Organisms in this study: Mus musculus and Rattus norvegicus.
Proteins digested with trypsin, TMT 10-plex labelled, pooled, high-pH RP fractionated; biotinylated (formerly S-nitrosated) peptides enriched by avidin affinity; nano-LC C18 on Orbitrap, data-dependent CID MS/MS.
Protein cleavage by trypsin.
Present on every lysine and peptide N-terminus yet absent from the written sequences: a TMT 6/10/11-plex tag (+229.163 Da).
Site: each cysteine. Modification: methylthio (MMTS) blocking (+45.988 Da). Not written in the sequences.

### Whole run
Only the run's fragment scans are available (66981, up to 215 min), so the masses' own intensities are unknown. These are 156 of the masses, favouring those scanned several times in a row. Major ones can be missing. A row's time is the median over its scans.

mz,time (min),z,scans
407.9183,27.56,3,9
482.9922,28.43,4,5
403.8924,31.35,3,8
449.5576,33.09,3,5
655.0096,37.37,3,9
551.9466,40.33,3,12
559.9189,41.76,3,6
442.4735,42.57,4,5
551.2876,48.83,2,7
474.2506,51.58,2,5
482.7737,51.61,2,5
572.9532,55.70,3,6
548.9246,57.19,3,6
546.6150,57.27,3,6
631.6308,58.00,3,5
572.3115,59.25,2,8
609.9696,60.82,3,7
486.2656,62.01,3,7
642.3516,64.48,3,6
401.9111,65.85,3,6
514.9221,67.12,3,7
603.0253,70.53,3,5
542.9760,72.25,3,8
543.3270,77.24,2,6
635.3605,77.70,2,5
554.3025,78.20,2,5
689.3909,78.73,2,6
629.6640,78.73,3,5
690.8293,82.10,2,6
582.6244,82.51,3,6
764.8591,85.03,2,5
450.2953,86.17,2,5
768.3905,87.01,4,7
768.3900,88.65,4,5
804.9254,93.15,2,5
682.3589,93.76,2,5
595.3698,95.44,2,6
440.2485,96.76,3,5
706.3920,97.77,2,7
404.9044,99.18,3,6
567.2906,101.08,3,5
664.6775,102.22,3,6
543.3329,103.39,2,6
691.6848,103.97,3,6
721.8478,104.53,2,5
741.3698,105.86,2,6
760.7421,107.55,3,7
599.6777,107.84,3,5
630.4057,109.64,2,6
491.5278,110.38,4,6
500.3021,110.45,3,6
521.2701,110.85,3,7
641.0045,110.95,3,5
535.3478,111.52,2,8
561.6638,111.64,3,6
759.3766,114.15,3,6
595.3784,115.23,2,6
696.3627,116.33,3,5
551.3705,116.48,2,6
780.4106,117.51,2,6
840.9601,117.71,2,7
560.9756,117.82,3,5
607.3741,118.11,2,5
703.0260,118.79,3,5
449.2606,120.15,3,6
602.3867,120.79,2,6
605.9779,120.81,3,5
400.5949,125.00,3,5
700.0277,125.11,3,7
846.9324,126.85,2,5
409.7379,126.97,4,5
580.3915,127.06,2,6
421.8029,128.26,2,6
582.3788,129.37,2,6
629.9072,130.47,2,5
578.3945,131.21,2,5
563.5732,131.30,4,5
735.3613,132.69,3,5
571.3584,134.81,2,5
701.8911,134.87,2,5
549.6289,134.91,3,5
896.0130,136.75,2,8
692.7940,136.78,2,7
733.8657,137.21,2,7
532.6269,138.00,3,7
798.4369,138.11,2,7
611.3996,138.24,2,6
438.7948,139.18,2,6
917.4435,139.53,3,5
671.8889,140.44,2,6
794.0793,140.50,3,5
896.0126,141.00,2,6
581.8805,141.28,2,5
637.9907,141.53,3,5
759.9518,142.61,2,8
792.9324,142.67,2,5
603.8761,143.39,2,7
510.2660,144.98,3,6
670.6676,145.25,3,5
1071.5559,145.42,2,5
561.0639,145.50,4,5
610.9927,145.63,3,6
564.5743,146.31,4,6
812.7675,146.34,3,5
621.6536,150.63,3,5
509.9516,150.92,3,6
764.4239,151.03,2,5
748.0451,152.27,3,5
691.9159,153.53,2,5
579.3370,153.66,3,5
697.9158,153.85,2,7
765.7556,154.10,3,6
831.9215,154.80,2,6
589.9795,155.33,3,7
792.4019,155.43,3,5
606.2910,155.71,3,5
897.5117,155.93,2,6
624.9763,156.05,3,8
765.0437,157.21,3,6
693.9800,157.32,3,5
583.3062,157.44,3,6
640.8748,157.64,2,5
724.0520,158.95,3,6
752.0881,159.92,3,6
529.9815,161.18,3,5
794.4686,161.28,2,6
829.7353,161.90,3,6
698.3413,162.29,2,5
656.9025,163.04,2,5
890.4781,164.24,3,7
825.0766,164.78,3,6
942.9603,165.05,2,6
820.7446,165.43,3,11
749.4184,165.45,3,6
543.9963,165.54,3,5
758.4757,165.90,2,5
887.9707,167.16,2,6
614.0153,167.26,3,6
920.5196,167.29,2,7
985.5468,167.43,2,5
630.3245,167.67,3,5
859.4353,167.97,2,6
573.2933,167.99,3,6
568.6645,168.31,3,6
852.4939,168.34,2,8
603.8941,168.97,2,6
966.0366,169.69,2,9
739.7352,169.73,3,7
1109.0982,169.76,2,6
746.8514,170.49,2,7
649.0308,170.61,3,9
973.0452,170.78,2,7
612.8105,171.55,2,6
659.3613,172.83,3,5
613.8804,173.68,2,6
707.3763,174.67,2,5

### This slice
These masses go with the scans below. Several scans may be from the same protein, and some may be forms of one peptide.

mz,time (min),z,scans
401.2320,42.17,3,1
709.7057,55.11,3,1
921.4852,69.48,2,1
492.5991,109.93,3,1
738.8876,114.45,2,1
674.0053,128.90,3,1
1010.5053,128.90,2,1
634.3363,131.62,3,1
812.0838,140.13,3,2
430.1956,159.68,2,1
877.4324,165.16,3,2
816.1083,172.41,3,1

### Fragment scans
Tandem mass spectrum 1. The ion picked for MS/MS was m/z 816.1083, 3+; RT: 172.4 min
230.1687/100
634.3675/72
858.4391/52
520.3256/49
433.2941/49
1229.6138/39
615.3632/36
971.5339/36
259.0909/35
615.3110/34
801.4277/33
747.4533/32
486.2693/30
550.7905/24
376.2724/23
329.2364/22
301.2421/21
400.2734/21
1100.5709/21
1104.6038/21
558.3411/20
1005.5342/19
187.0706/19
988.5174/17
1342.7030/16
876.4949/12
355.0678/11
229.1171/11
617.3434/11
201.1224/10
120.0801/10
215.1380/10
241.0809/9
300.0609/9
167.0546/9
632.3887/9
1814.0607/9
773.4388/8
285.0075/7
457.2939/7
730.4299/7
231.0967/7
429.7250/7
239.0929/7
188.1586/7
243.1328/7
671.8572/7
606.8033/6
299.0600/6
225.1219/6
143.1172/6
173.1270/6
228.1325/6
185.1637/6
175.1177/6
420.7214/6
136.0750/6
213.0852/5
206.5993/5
Explained peaks:
- 376.2724: y1+ +K
- 433.2941: y2+ +G
- 520.3256: y3+ +S
- 634.3675: y4+ +N
- 747.4533: y5+ +L
- 876.4949: y6+ +E
- 1005.5342: y7+ +E
- 1104.6038: y8+ +V
- 329.2364: b1+ +V
- 400.2734: b2+ +A
- 457.2939: b3+ +G
- 558.3411: b4+ +T
- 615.3632: b5+ +G
- 801.4277: b7+ +EG
- 858.4391: b8+ +G
- 971.5339: b9+ +L
- 1100.5709: b10+ +E
- 1229.6138: b11+ +E
- 1342.7030: b12+ +L
- 617.3434: y4-NH3+
- 730.4299: y5-NH3+
- 988.5174: y7-NH3+
- 301.2421: a1+
- 187.0706: internal-GE
- 201.1224: internal-VE-CO
- 215.1380: internal-LE-CO
- 225.1219: internal-LE-H2O
- 228.1325: internal-LN
- 229.1171: internal-VE
- 231.0967: internal-EE-CO
- 241.0809: internal-EE-H2O
- 243.1328: internal-LE
- 259.0909: internal-EE
- 230.1687: cleaved tag
Ranking:
- VAGTGEGGLEELVEELNSGK, very likely
Protein: Drebrin-like protein (Dbnl, Q9JHL4, Rattus norvegicus)

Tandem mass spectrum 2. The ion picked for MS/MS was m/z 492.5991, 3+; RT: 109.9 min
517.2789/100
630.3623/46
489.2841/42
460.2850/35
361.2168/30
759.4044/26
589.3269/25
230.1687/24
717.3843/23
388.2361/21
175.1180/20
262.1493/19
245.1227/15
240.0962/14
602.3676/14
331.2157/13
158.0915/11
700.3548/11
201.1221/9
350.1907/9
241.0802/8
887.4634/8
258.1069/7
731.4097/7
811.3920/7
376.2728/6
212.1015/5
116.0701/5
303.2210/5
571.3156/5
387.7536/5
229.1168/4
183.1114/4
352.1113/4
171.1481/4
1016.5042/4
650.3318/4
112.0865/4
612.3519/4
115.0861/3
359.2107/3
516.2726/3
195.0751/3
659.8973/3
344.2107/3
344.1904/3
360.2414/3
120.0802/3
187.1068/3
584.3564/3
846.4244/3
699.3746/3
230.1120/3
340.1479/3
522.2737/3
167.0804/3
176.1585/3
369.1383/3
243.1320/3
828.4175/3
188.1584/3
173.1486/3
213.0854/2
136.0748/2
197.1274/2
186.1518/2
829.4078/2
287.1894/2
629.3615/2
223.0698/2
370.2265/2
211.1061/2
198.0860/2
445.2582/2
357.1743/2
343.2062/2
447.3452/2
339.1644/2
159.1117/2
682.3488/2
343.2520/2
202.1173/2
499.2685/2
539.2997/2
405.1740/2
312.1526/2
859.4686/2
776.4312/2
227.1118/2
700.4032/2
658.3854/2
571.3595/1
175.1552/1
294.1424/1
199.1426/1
Explained peaks:
- 175.1180: y1+ +R
- 262.1493: y2+ +S
- 361.2168: y3+ +V
- 460.2850: y4+ +V
- 589.3269: y5+ +E
- 717.3843: y6+ +Q
- 846.4244: y7+ +E
- 331.2157: b1+ +T
- 388.2361: b2+ +G
- 517.2789: b3+ +E
- 630.3623: b4+ +L
- 759.4044: b5+ +E
- 887.4634: b6+ +Q
- 1016.5042: b7+ +E
- 158.0915: y1-NH3+
- 245.1227: y2-NH3+
- 343.2062: y3-H2O+
- 344.1904: y3-NH3+
- 571.3156: y5-H2O+
- 699.3746: y6-H2O+
- 700.3548: y6-NH3+
- 350.1907: y6-H2O++
- 828.4175: y7-H2O+
- 829.4078: y7-NH3+
- 370.2265: b2-H2O+
- 499.2685: b3-H2O+
- 612.3519: b4-H2O+
- 303.2210: a1+
- 360.2414: a2+
- 489.2841: a3+
- 602.3676: a4+
- 731.4097: a5+
- 859.4686: a6+
- 159.1117: internal-VS-CO
- 171.1481: internal-VV-CO
- 187.1068: internal-VS
- 199.1426: internal-VV
- 201.1221: internal-EV-CO
- 211.1061: internal-EV-H2O
- 229.1168: internal-EV
- 230.1120: internal-EQ-CO
- 240.0962: internal-EQ-H2O
- 243.1320: internal-EL
- 258.1069: internal-EQ
- 339.1644: internal-QEV-H2O
- 357.1743: internal-QEV
- 112.0865: imm R-NH3
- 230.1687: cleaved tag
Ranking:
- TGELEQEVVSR, near certain
Protein: Drebrin-like protein (Dbnl, Q9JHL4, Rattus norvegicus)

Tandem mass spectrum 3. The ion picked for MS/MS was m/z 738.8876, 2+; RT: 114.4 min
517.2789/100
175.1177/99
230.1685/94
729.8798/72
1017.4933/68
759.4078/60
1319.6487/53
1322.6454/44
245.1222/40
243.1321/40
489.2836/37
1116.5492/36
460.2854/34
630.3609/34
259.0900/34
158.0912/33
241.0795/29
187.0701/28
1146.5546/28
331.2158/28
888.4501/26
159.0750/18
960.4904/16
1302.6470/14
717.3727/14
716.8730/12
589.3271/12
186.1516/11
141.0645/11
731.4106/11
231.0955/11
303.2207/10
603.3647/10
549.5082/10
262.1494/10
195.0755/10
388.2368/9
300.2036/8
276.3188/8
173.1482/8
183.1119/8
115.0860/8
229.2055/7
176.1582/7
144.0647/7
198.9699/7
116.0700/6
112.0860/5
Relative to scan 2, the neutral mass is about 0.99 Da heavier. Shared peaks include scan 2's b2+, b3+, b4+, b5+, y1+, y2+, y4+ and y5+. Moved by the same mass: that scan's b6+ to 888.4501, b7+ to 1017.4933.
Explained peaks:
- 175.1177: y1+ +R
- 262.1494: y2+ +S
- 460.2854: y4+ +VV
- 589.3271: y5+ +E
- 960.4904: y8+ +LEQ[+0.9840]
- 1146.5546: y10+ +GE
- 331.2158: b1+ +T
- 388.2368: b2+ +G
- 517.2789: b3+ +E
- 630.3609: b4+ +L
- 759.4078: b5+ +E
- 888.4501: b6+ +Q[+0.9840]
- 1017.4933: b7+ +E
- 1116.5492: b8+ +V
- 1302.6470: b10+ +VS
- 158.0912: y1-NH3+
- 245.1222: y2-NH3+
- 303.2207: a1+
- 489.2836: a3+
- 731.4106: a5+
- 729.8798: parent-H2O++
- 159.0750: internal-GE-CO
- 187.0701: internal-GE
- 231.0955: internal-EQ[+0.9840]-CO
- 241.0795: internal-EQ[+0.9840]-H2O
- 243.1321: internal-EL
- 259.0900: internal-EQ[+0.9840]
- 112.0860: imm R-NH3
- 230.1685: cleaved tag
Ranking:
- TGELEQ[+0.9840]EVVSR, near certain
Protein: Drebrin-like protein (Dbnl, Q9JHL4, Rattus norvegicus)

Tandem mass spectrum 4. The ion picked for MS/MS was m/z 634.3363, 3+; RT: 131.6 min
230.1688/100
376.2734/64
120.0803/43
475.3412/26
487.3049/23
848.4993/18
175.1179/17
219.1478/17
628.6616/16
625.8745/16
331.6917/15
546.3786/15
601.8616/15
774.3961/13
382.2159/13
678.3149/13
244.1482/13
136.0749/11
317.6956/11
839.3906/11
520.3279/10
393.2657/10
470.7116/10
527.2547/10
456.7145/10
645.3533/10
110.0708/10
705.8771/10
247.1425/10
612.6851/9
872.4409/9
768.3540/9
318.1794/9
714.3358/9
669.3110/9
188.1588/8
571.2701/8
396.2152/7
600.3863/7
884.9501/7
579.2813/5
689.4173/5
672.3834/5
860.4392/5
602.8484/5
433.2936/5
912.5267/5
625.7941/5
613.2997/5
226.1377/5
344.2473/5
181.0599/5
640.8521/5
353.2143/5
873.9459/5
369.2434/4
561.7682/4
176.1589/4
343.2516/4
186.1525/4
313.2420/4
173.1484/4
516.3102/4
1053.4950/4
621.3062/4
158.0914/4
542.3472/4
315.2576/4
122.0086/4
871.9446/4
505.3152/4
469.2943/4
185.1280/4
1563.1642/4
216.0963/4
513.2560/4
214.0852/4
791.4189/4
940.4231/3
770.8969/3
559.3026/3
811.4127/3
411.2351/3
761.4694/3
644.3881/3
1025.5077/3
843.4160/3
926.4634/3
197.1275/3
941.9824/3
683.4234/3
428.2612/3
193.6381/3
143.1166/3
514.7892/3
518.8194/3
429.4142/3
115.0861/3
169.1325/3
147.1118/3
Explained peaks:
- 376.2734: y1+ +K
- 475.3412: y2+ +V
- 546.3786: y3+ +A
- 761.4694: y5+ +QS
- 848.4993: y6+ +S
- 193.6381: b1++ +R
- 331.6917: b3++ +FE
- 791.4189: b4+ +E
- 396.2152: b4++
- 940.4231: b5+ +C
- 470.7116: b5++
- 1053.4950: b6+ +I
- 527.2547: b6++
- 678.3149: b9++ +SQS
- 516.3102: b2-NH3+
- 645.3533: b3-NH3+
- 774.3961: b4-NH3+
- 561.7682: b7-H2O++
- 625.7941: b8-H2O++
- 669.3110: b9-H2O++
- 1025.5077: a6+
- 628.6616: parent-NH3+++
- 120.0803: imm F
- 230.1688: cleaved tag
Ranking:
- RFEECISQSAVK, near certain
Protein: Mitofusin-2 (Mfn2, Q8R500, Rattus norvegicus)

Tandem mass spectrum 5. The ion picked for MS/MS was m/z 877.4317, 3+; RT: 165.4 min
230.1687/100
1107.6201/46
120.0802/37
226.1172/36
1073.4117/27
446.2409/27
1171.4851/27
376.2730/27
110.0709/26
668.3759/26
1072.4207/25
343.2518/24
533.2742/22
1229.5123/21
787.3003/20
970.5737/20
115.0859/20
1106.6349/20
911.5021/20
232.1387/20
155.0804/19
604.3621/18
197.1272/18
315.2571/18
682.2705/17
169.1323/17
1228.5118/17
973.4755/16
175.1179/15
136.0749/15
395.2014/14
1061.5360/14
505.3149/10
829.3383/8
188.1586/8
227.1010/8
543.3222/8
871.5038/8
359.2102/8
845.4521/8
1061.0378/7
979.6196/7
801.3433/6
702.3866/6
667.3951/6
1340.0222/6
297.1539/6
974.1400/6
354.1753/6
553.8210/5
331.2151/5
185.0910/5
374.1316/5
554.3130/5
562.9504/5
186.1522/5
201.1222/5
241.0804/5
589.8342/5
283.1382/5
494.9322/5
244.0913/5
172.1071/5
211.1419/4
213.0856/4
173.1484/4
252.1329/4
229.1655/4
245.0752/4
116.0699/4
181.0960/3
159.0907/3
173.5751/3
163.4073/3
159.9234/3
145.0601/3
Explained peaks:
- 376.2730: y1+ +K
- 667.3951: y3+ +YQ
- 1106.6349: y8+
- 553.8210: y8++
- 359.2102: b1+ +E
- 446.2409: b2+ +S
- 533.2742: b3+ +S
- 682.2705: b4+ +C
- 829.3383: b5+ +F
- 1072.4207: b7+ +QD
- 1171.4851: b8+ +V
- 1228.5118: b9+ +G
- 331.2151: a1+
- 801.3433: a5+
- 283.1382: internal-GPQ
- 297.1539: internal-PQA
- 354.1753: internal-GPQA
- 120.0802: imm F
- 136.0749: imm Y
- 230.1687: cleaved tag
- 1229.5123: b9+ iso1
Ranking:
- ESSCFQDVGPQAPVGSVYQK, near certain
Protein: Drebrin-like protein (Dbnl, Q9JHL4, Rattus norvegicus)

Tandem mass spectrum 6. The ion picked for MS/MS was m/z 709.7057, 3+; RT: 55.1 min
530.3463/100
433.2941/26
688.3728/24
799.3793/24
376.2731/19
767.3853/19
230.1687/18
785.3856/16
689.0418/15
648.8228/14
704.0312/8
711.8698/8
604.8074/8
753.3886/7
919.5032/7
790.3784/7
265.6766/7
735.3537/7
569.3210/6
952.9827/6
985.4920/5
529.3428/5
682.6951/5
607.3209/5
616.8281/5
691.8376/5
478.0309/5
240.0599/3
Explained peaks:
- 376.2731: y1+ +K
- 433.2941: y2+ +G
- 530.3463: y3+ +P
- 265.6766: y3++
- 919.5032: y7+
- 604.8074: b9++
- 691.8376: b11++ +SS
- 735.3537: b12++ +S
- 799.3793: b13++ +Q
- 569.3210: b3-NH3+
- 790.3784: b13-H2O++
- 688.3728: parent-CH4SO+++
- 704.0312: parent-NH3+++
- 230.1687: cleaved tag
Ranking:
- ERAM[+15.9949]STTSVSSSQPGK, very likely
Protein: Drebrin-like protein (Dbnl, Q9JHL4, Rattus norvegicus)

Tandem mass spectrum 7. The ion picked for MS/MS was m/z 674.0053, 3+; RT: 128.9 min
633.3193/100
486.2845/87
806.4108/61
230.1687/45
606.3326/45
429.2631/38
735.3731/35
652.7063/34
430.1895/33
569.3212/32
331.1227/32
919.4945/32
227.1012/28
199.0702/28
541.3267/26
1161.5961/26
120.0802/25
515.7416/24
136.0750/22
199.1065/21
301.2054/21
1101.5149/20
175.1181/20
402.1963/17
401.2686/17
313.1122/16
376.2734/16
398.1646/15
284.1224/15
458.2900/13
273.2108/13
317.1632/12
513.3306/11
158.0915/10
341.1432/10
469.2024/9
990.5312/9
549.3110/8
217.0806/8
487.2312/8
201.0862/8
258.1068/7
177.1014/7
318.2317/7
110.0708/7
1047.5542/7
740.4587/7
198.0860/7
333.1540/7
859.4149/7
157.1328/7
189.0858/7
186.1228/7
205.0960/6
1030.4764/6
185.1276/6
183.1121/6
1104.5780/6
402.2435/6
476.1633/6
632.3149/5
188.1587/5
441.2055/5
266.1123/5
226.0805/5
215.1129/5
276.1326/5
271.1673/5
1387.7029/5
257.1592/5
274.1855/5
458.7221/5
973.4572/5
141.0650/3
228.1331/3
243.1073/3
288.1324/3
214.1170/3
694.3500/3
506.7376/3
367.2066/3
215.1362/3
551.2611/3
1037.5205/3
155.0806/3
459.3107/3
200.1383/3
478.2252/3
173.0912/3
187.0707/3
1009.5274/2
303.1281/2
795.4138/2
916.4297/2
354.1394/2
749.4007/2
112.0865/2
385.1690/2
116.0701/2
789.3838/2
Explained peaks:
- 175.1181: y1+ +R
- 274.1855: y2+ +V
- 402.2435: y3+ +Q
- 549.3110: y4+ +F
- 606.3326: y5+ +G
- 735.3731: y6+ +E
- 806.4108: y7+ +A
- 919.4945: y8+ +L
- 990.5312: y9+ +A
- 1047.5542: y10+ +G
- 1104.5780: y11+ +G
- 1161.5961: y12+ +G
- 694.3500: y14++ +PE
- 301.2054: b1+ +A
- 429.2631: b2+ +Q
- 486.2845: b3+ +G
- 633.3193: b4+ +M[+15.9949]
- 859.4149: b6+ +PE
- 916.4297: b7+ +G
- 973.4572: b8+ +G
- 1030.4764: b9+ +G
- 1101.5149: b10+ +A
- 158.0915: y1-NH3+
- 257.1592: y2-NH3+
- 789.3838: y7-NH3+
- 569.3212: b4-CH4SO+
- 795.4138: b6-CH4SO+
- 1037.5205: b10-CH4SO+
- 273.2108: a1+
- 401.2686: a2+
- 458.2900: a3+
- 157.1328: internal-AL-CO
- 173.0912: internal-AE-CO
- 177.1014: internal-GF-CO
- 185.1276: internal-AL
- 187.0707: internal-EG
- 199.1065: internal-PE-CO
- 200.1383: internal-QV-CO
- 201.0862: internal-AE
- 205.0960: internal-GF
- 227.1012: internal-PE
- 228.1331: internal-QV
- 243.1073: internal-GGGA
- 258.1068: internal-AEG
- 266.1123: internal-PEG-H2O
- 276.1326: internal-FQ
- 284.1224: internal-PEG
- 333.1540: internal-GFQ
- 341.1432: internal-PEGG
- 398.1646: internal-PEGGG
- 469.2024: internal-PEGGGA
- 112.0865: imm R-NH3
- 120.0802: imm F
- 230.1687: cleaved tag
Ranking:
- AQGM[+15.9949]PEGGGALAEGFQVR, near certain
Protein: Mitofusin-2 (Mfn2, Q8R500, Rattus norvegicus)

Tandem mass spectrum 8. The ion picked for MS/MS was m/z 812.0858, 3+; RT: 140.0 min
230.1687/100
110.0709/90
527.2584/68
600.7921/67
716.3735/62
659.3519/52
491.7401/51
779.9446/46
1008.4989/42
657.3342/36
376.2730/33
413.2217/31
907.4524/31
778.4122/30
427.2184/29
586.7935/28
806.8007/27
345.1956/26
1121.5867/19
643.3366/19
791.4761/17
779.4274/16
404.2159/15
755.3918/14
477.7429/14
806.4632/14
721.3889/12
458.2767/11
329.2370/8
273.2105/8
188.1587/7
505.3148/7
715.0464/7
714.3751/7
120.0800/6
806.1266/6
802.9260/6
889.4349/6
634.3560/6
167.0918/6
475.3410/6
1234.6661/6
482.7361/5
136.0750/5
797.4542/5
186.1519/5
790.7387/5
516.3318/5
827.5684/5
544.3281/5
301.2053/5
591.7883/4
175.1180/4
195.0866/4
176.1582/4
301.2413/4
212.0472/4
Explained peaks:
- 376.2730: y1+ +K
- 505.3148: y2+ +E
- 634.3560: y3+ +E
- 721.3889: y4+ +S
- 778.4122: y5+ +G
- 907.4524: y6+ +E
- 1008.4989: y7+ +T
- 1121.5867: y8+ +L
- 1234.6661: y9+ +L
- 329.2370: b1+ +V
- 544.3281: b4+ +GGT
- 659.3519: b5+ +D
- 716.3735: b6+ +G
- 427.2184: b7++ +H
- 491.7401: b8++ +E
- 527.2584: b9++ +A
- 600.7921: b10++ +F
- 657.3342: b11++ +L
- 889.4349: y6-H2O+
- 482.7361: b8-H2O++
- 591.7883: b10-H2O++
- 755.3918: b13-H2O++
- 301.2413: a1+
- 516.3318: a4+
- 167.0918: internal-GH-CO
- 195.0866: internal-GH
- 110.0709: imm H
- 120.0800: imm F
- 230.1687: cleaved tag
Ranking:
- VGGTDGHEAFLLTEGSEEK, near certain
Protein: Mitofusin-2 (Mfn2, Q8R500, Rattus norvegicus)

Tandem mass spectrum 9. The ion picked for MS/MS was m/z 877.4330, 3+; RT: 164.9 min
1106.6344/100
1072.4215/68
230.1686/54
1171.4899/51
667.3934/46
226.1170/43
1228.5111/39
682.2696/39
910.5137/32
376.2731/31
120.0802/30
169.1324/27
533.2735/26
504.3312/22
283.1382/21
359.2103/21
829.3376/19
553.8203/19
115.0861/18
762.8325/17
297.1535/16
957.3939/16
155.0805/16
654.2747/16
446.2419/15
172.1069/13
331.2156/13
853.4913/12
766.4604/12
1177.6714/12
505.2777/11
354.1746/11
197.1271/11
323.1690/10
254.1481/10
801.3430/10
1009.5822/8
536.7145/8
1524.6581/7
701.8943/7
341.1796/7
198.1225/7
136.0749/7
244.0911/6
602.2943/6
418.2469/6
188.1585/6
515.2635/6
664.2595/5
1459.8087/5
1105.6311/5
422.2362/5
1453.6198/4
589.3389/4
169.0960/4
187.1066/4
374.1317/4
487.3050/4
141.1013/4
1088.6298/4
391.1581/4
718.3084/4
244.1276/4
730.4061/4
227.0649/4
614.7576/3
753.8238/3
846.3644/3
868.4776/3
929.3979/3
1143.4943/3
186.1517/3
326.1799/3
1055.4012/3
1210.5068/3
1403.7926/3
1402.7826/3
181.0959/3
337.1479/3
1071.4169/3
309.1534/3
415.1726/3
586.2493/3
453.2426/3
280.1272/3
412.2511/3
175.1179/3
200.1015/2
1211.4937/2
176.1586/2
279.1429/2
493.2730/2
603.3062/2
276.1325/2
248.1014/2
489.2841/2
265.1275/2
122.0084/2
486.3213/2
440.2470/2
Same precursor as scan 5 and at about the same time. Shared peaks include scan 5's b5+, b7+, b8+, b9+, y1+, y3+, y8+ and y8++.
Explained peaks:
- 376.2731: y1+ +K
- 504.3312: y2+ +Q
- 667.3934: y3+ +Y
- 766.4604: y4+ +V
- 853.4913: y5+ +S
- 910.5137: y6+ +G
- 1009.5822: y7+ +V
- 1106.6344: y8+ +P
- 553.8203: y8++
- 1177.6714: y9+ +A
- 589.3389: y9++
- 1402.7826: y11+ +PQ
- 701.8943: y11++
- 1459.8087: y12+ +G
- 730.4061: y12++
- 359.2103: b1+ +E
- 446.2419: b2+ +S
- 533.2735: b3+ +S
- 682.2696: b4+ +C
- 829.3376: b5+ +F
- 957.3939: b6+ +Q
- 1072.4215: b7+ +D
- 1171.4899: b8+ +V
- 1228.5111: b9+ +G
- 1453.6198: b11+ +PQ
- 1524.6581: b12+ +A
- 486.3213: y2-H2O+
- 487.3050: y2-NH3+
- 1088.6298: y8-H2O+
- 515.2635: b3-H2O+
- 664.2595: b4-H2O+
- 1055.4012: b7-NH3+
- 1210.5068: b9-H2O+
- 1211.4937: b9-NH3+
- 331.2156: a1+
- 418.2469: a2+
- 505.2777: a3+
- 654.2747: a4+
- 801.3430: a5+
- 929.3979: a6+
- 1143.4943: a8+
- 141.1013: internal-AP-CO
- 155.0805: internal-GP
- 169.0960: internal-AP
- 169.1324: internal-PV-CO
- 172.1069: internal-QA-CO
- 187.1066: internal-SV
- 197.1271: internal-PV
- 198.1225: internal-PQ-CO
- 200.1015: internal-QA
- 226.1170: internal-PQ
- 244.0911: internal-QD
- 244.1276: internal-VGS
- 254.1481: internal-VGP
- 276.1325: internal-FQ
- 283.1382: internal-GPQ
- 297.1535: internal-PQA
- 341.1796: internal-PVGS
- 354.1746: internal-GPQA
- 391.1581: internal-FQD
- 440.2470: internal-PVGSV
- 493.2730: internal-PQAPV
- 603.3062: internal-PVGSVY
- 120.0802: imm F
- 136.0749: imm Y
- 230.1686: cleaved tag
- 1403.7926: y11+ iso1
Ranking:
- ESSCFQDVGPQAPVGSVYQK, near certain
Protein: Drebrin-like protein (Dbnl, Q9JHL4, Rattus norvegicus)

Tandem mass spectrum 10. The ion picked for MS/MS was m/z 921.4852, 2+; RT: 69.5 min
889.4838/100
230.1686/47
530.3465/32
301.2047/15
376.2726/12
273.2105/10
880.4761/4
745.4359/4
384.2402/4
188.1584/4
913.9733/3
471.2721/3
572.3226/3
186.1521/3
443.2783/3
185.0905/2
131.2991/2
Explained peaks:
- 376.2726: y1+ +K
- 530.3465: y3+ +PG
- 745.4359: y5+ +SQ
- 301.2047: b1+ +A
- 572.3226: b4-CH4SO+
- 273.2105: a1+
- 889.4838: parent-CH4SO++
- 230.1686: cleaved tag
Ranking:
- AM[+15.9949]STTSVSSSQPGK, very likely
Protein: Drebrin-like protein (Dbnl, Q9JHL4, Rattus norvegicus)

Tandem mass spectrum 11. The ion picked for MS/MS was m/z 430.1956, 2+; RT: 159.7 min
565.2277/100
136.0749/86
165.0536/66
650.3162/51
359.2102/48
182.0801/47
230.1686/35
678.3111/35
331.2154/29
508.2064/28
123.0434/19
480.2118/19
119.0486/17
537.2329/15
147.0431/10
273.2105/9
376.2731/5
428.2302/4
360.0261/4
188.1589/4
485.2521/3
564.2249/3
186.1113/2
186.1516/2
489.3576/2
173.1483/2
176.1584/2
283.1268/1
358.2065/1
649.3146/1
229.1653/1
Explained peaks: nothing assigned
Ranking: no peptide assigned

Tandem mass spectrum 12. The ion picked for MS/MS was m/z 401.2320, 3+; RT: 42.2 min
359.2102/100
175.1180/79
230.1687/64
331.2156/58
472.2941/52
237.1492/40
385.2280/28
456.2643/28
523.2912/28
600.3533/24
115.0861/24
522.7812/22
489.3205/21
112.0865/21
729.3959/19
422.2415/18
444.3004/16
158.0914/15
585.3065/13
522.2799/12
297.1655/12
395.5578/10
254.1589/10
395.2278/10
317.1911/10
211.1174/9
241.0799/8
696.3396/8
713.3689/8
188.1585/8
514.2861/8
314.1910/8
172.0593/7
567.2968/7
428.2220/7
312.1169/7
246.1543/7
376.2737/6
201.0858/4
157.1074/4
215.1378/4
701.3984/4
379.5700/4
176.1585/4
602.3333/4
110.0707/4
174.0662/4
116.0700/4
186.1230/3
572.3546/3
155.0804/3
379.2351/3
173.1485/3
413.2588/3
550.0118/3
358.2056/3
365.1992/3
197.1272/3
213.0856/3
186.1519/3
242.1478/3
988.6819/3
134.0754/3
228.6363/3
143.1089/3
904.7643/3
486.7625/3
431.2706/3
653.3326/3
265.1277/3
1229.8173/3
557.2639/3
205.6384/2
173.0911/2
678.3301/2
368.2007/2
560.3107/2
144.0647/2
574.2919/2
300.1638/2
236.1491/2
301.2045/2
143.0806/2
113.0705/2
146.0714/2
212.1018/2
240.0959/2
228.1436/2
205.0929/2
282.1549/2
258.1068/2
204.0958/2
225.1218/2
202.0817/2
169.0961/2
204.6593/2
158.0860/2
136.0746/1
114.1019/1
Explained peaks:
- 175.1180: y1+ +R
- 331.2156: y2+ +R
- 237.1492: y4++ +AA
- 602.3333: y5+ +E
- 422.2415: y7++ +LQ
- 359.2102: b1+ +E
- 472.2941: b2+ +L
- 600.3533: b3+ +Q
- 729.3959: b4+ +E
- 514.2861: b7++ +AAR
- 157.1074: y1-H2O+
- 158.0914: y1-NH3+
- 314.1910: y2-NH3+
- 385.2280: y3-NH3+
- 456.2643: y4-NH3+
- 228.6363: y4-NH3++
- 585.3065: y5-NH3+
- 713.3689: y6-NH3+
- 444.3004: a2+
- 572.3546: a3+
- 701.3984: a4+
- 395.2278: parent-H2O+++
- 395.5578: parent-NH3+++
- 115.0861: internal-AA-CO
- 143.0806: internal-AA
- 173.0911: internal-EA-CO
- 201.0858: internal-EA
- 228.1436: internal-AR
- 240.0959: internal-QE-H2O
- 242.1478: internal-LQ
- 258.1068: internal-QE
- 428.2220: internal-EAAR
- 112.0865: imm R-NH3
- 230.1687: cleaved tag
Ranking:
- ELQEAARR, near certain
Protein: Drebrin-like protein (Dbnl, Q9JHL4, Rattus norvegicus)

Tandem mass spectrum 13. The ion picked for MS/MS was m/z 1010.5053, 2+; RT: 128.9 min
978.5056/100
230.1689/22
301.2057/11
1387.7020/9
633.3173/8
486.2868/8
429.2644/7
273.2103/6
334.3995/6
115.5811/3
Same neutral mass as scan 7, at another charge and at about the same time. The peaks in common include scan 7's b1+, b2+, b3+ and b4+.
Explained peaks:
- 1387.7020: y14+
- 301.2057: b1+ +A
- 429.2644: b2+ +Q
- 486.2868: b3+ +G
- 633.3173: b4+ +M[+15.9949]
- 273.2103: a1+
- 978.5056: parent-CH4SO++
- 230.1689: cleaved tag
Ranking:
- AQGM[+15.9949]PEGGGALAEGFQVR, toss-up
Protein: Mitofusin-2 (Mfn2, Q8R500, Rattus norvegicus), if the peptide is right

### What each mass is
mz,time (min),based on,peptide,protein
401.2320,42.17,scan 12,ELQEAARR,Dbnl
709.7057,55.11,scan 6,ERAM[+15.9949]STTSVSSSQPGK,Dbnl
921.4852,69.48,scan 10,AM[+15.9949]STTSVSSSQPGK,Dbnl
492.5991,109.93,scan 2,TGELEQEVVSR,Dbnl
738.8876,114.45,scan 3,TGELEQ[+0.9840]EVVSR,Dbnl
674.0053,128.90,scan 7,AQGM[+15.9949]PEGGGALAEGFQVR,Mfn2
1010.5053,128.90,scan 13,AQGM[+15.9949]PEGGGALAEGFQVR (uncertain),"Mfn2, if the peptide is right"
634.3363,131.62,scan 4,RFEECISQSAVK,Mfn2
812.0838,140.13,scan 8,VGGTDGHEAFLLTEGSEEK,Mfn2
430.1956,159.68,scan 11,not assigned,-
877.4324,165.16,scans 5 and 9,ESSCFQDVGPQAPVGSVYQK,Dbnl
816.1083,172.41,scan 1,VAGTGEGGLEELVEELNSGK,Dbnl

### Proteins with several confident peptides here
- Scans 1, 2, 3, 5, 6, 9, 10 and 12: 6 peptides of Drebrin-like protein (Dbnl, Q9JHL4, Rattus norvegicus). These scans cover residues 42-61, 145-164, 213-220, 240-250 and 273-288 of its 436 residues.
- Scans 4, 7 and 8: 3 peptides of Mitofusin-2 (Mfn2, Q8R500, Rattus norvegicus). These scans cover residues 136-154, 317-334 and 344-355 of its 757 residues. Scan 13 may belong here too.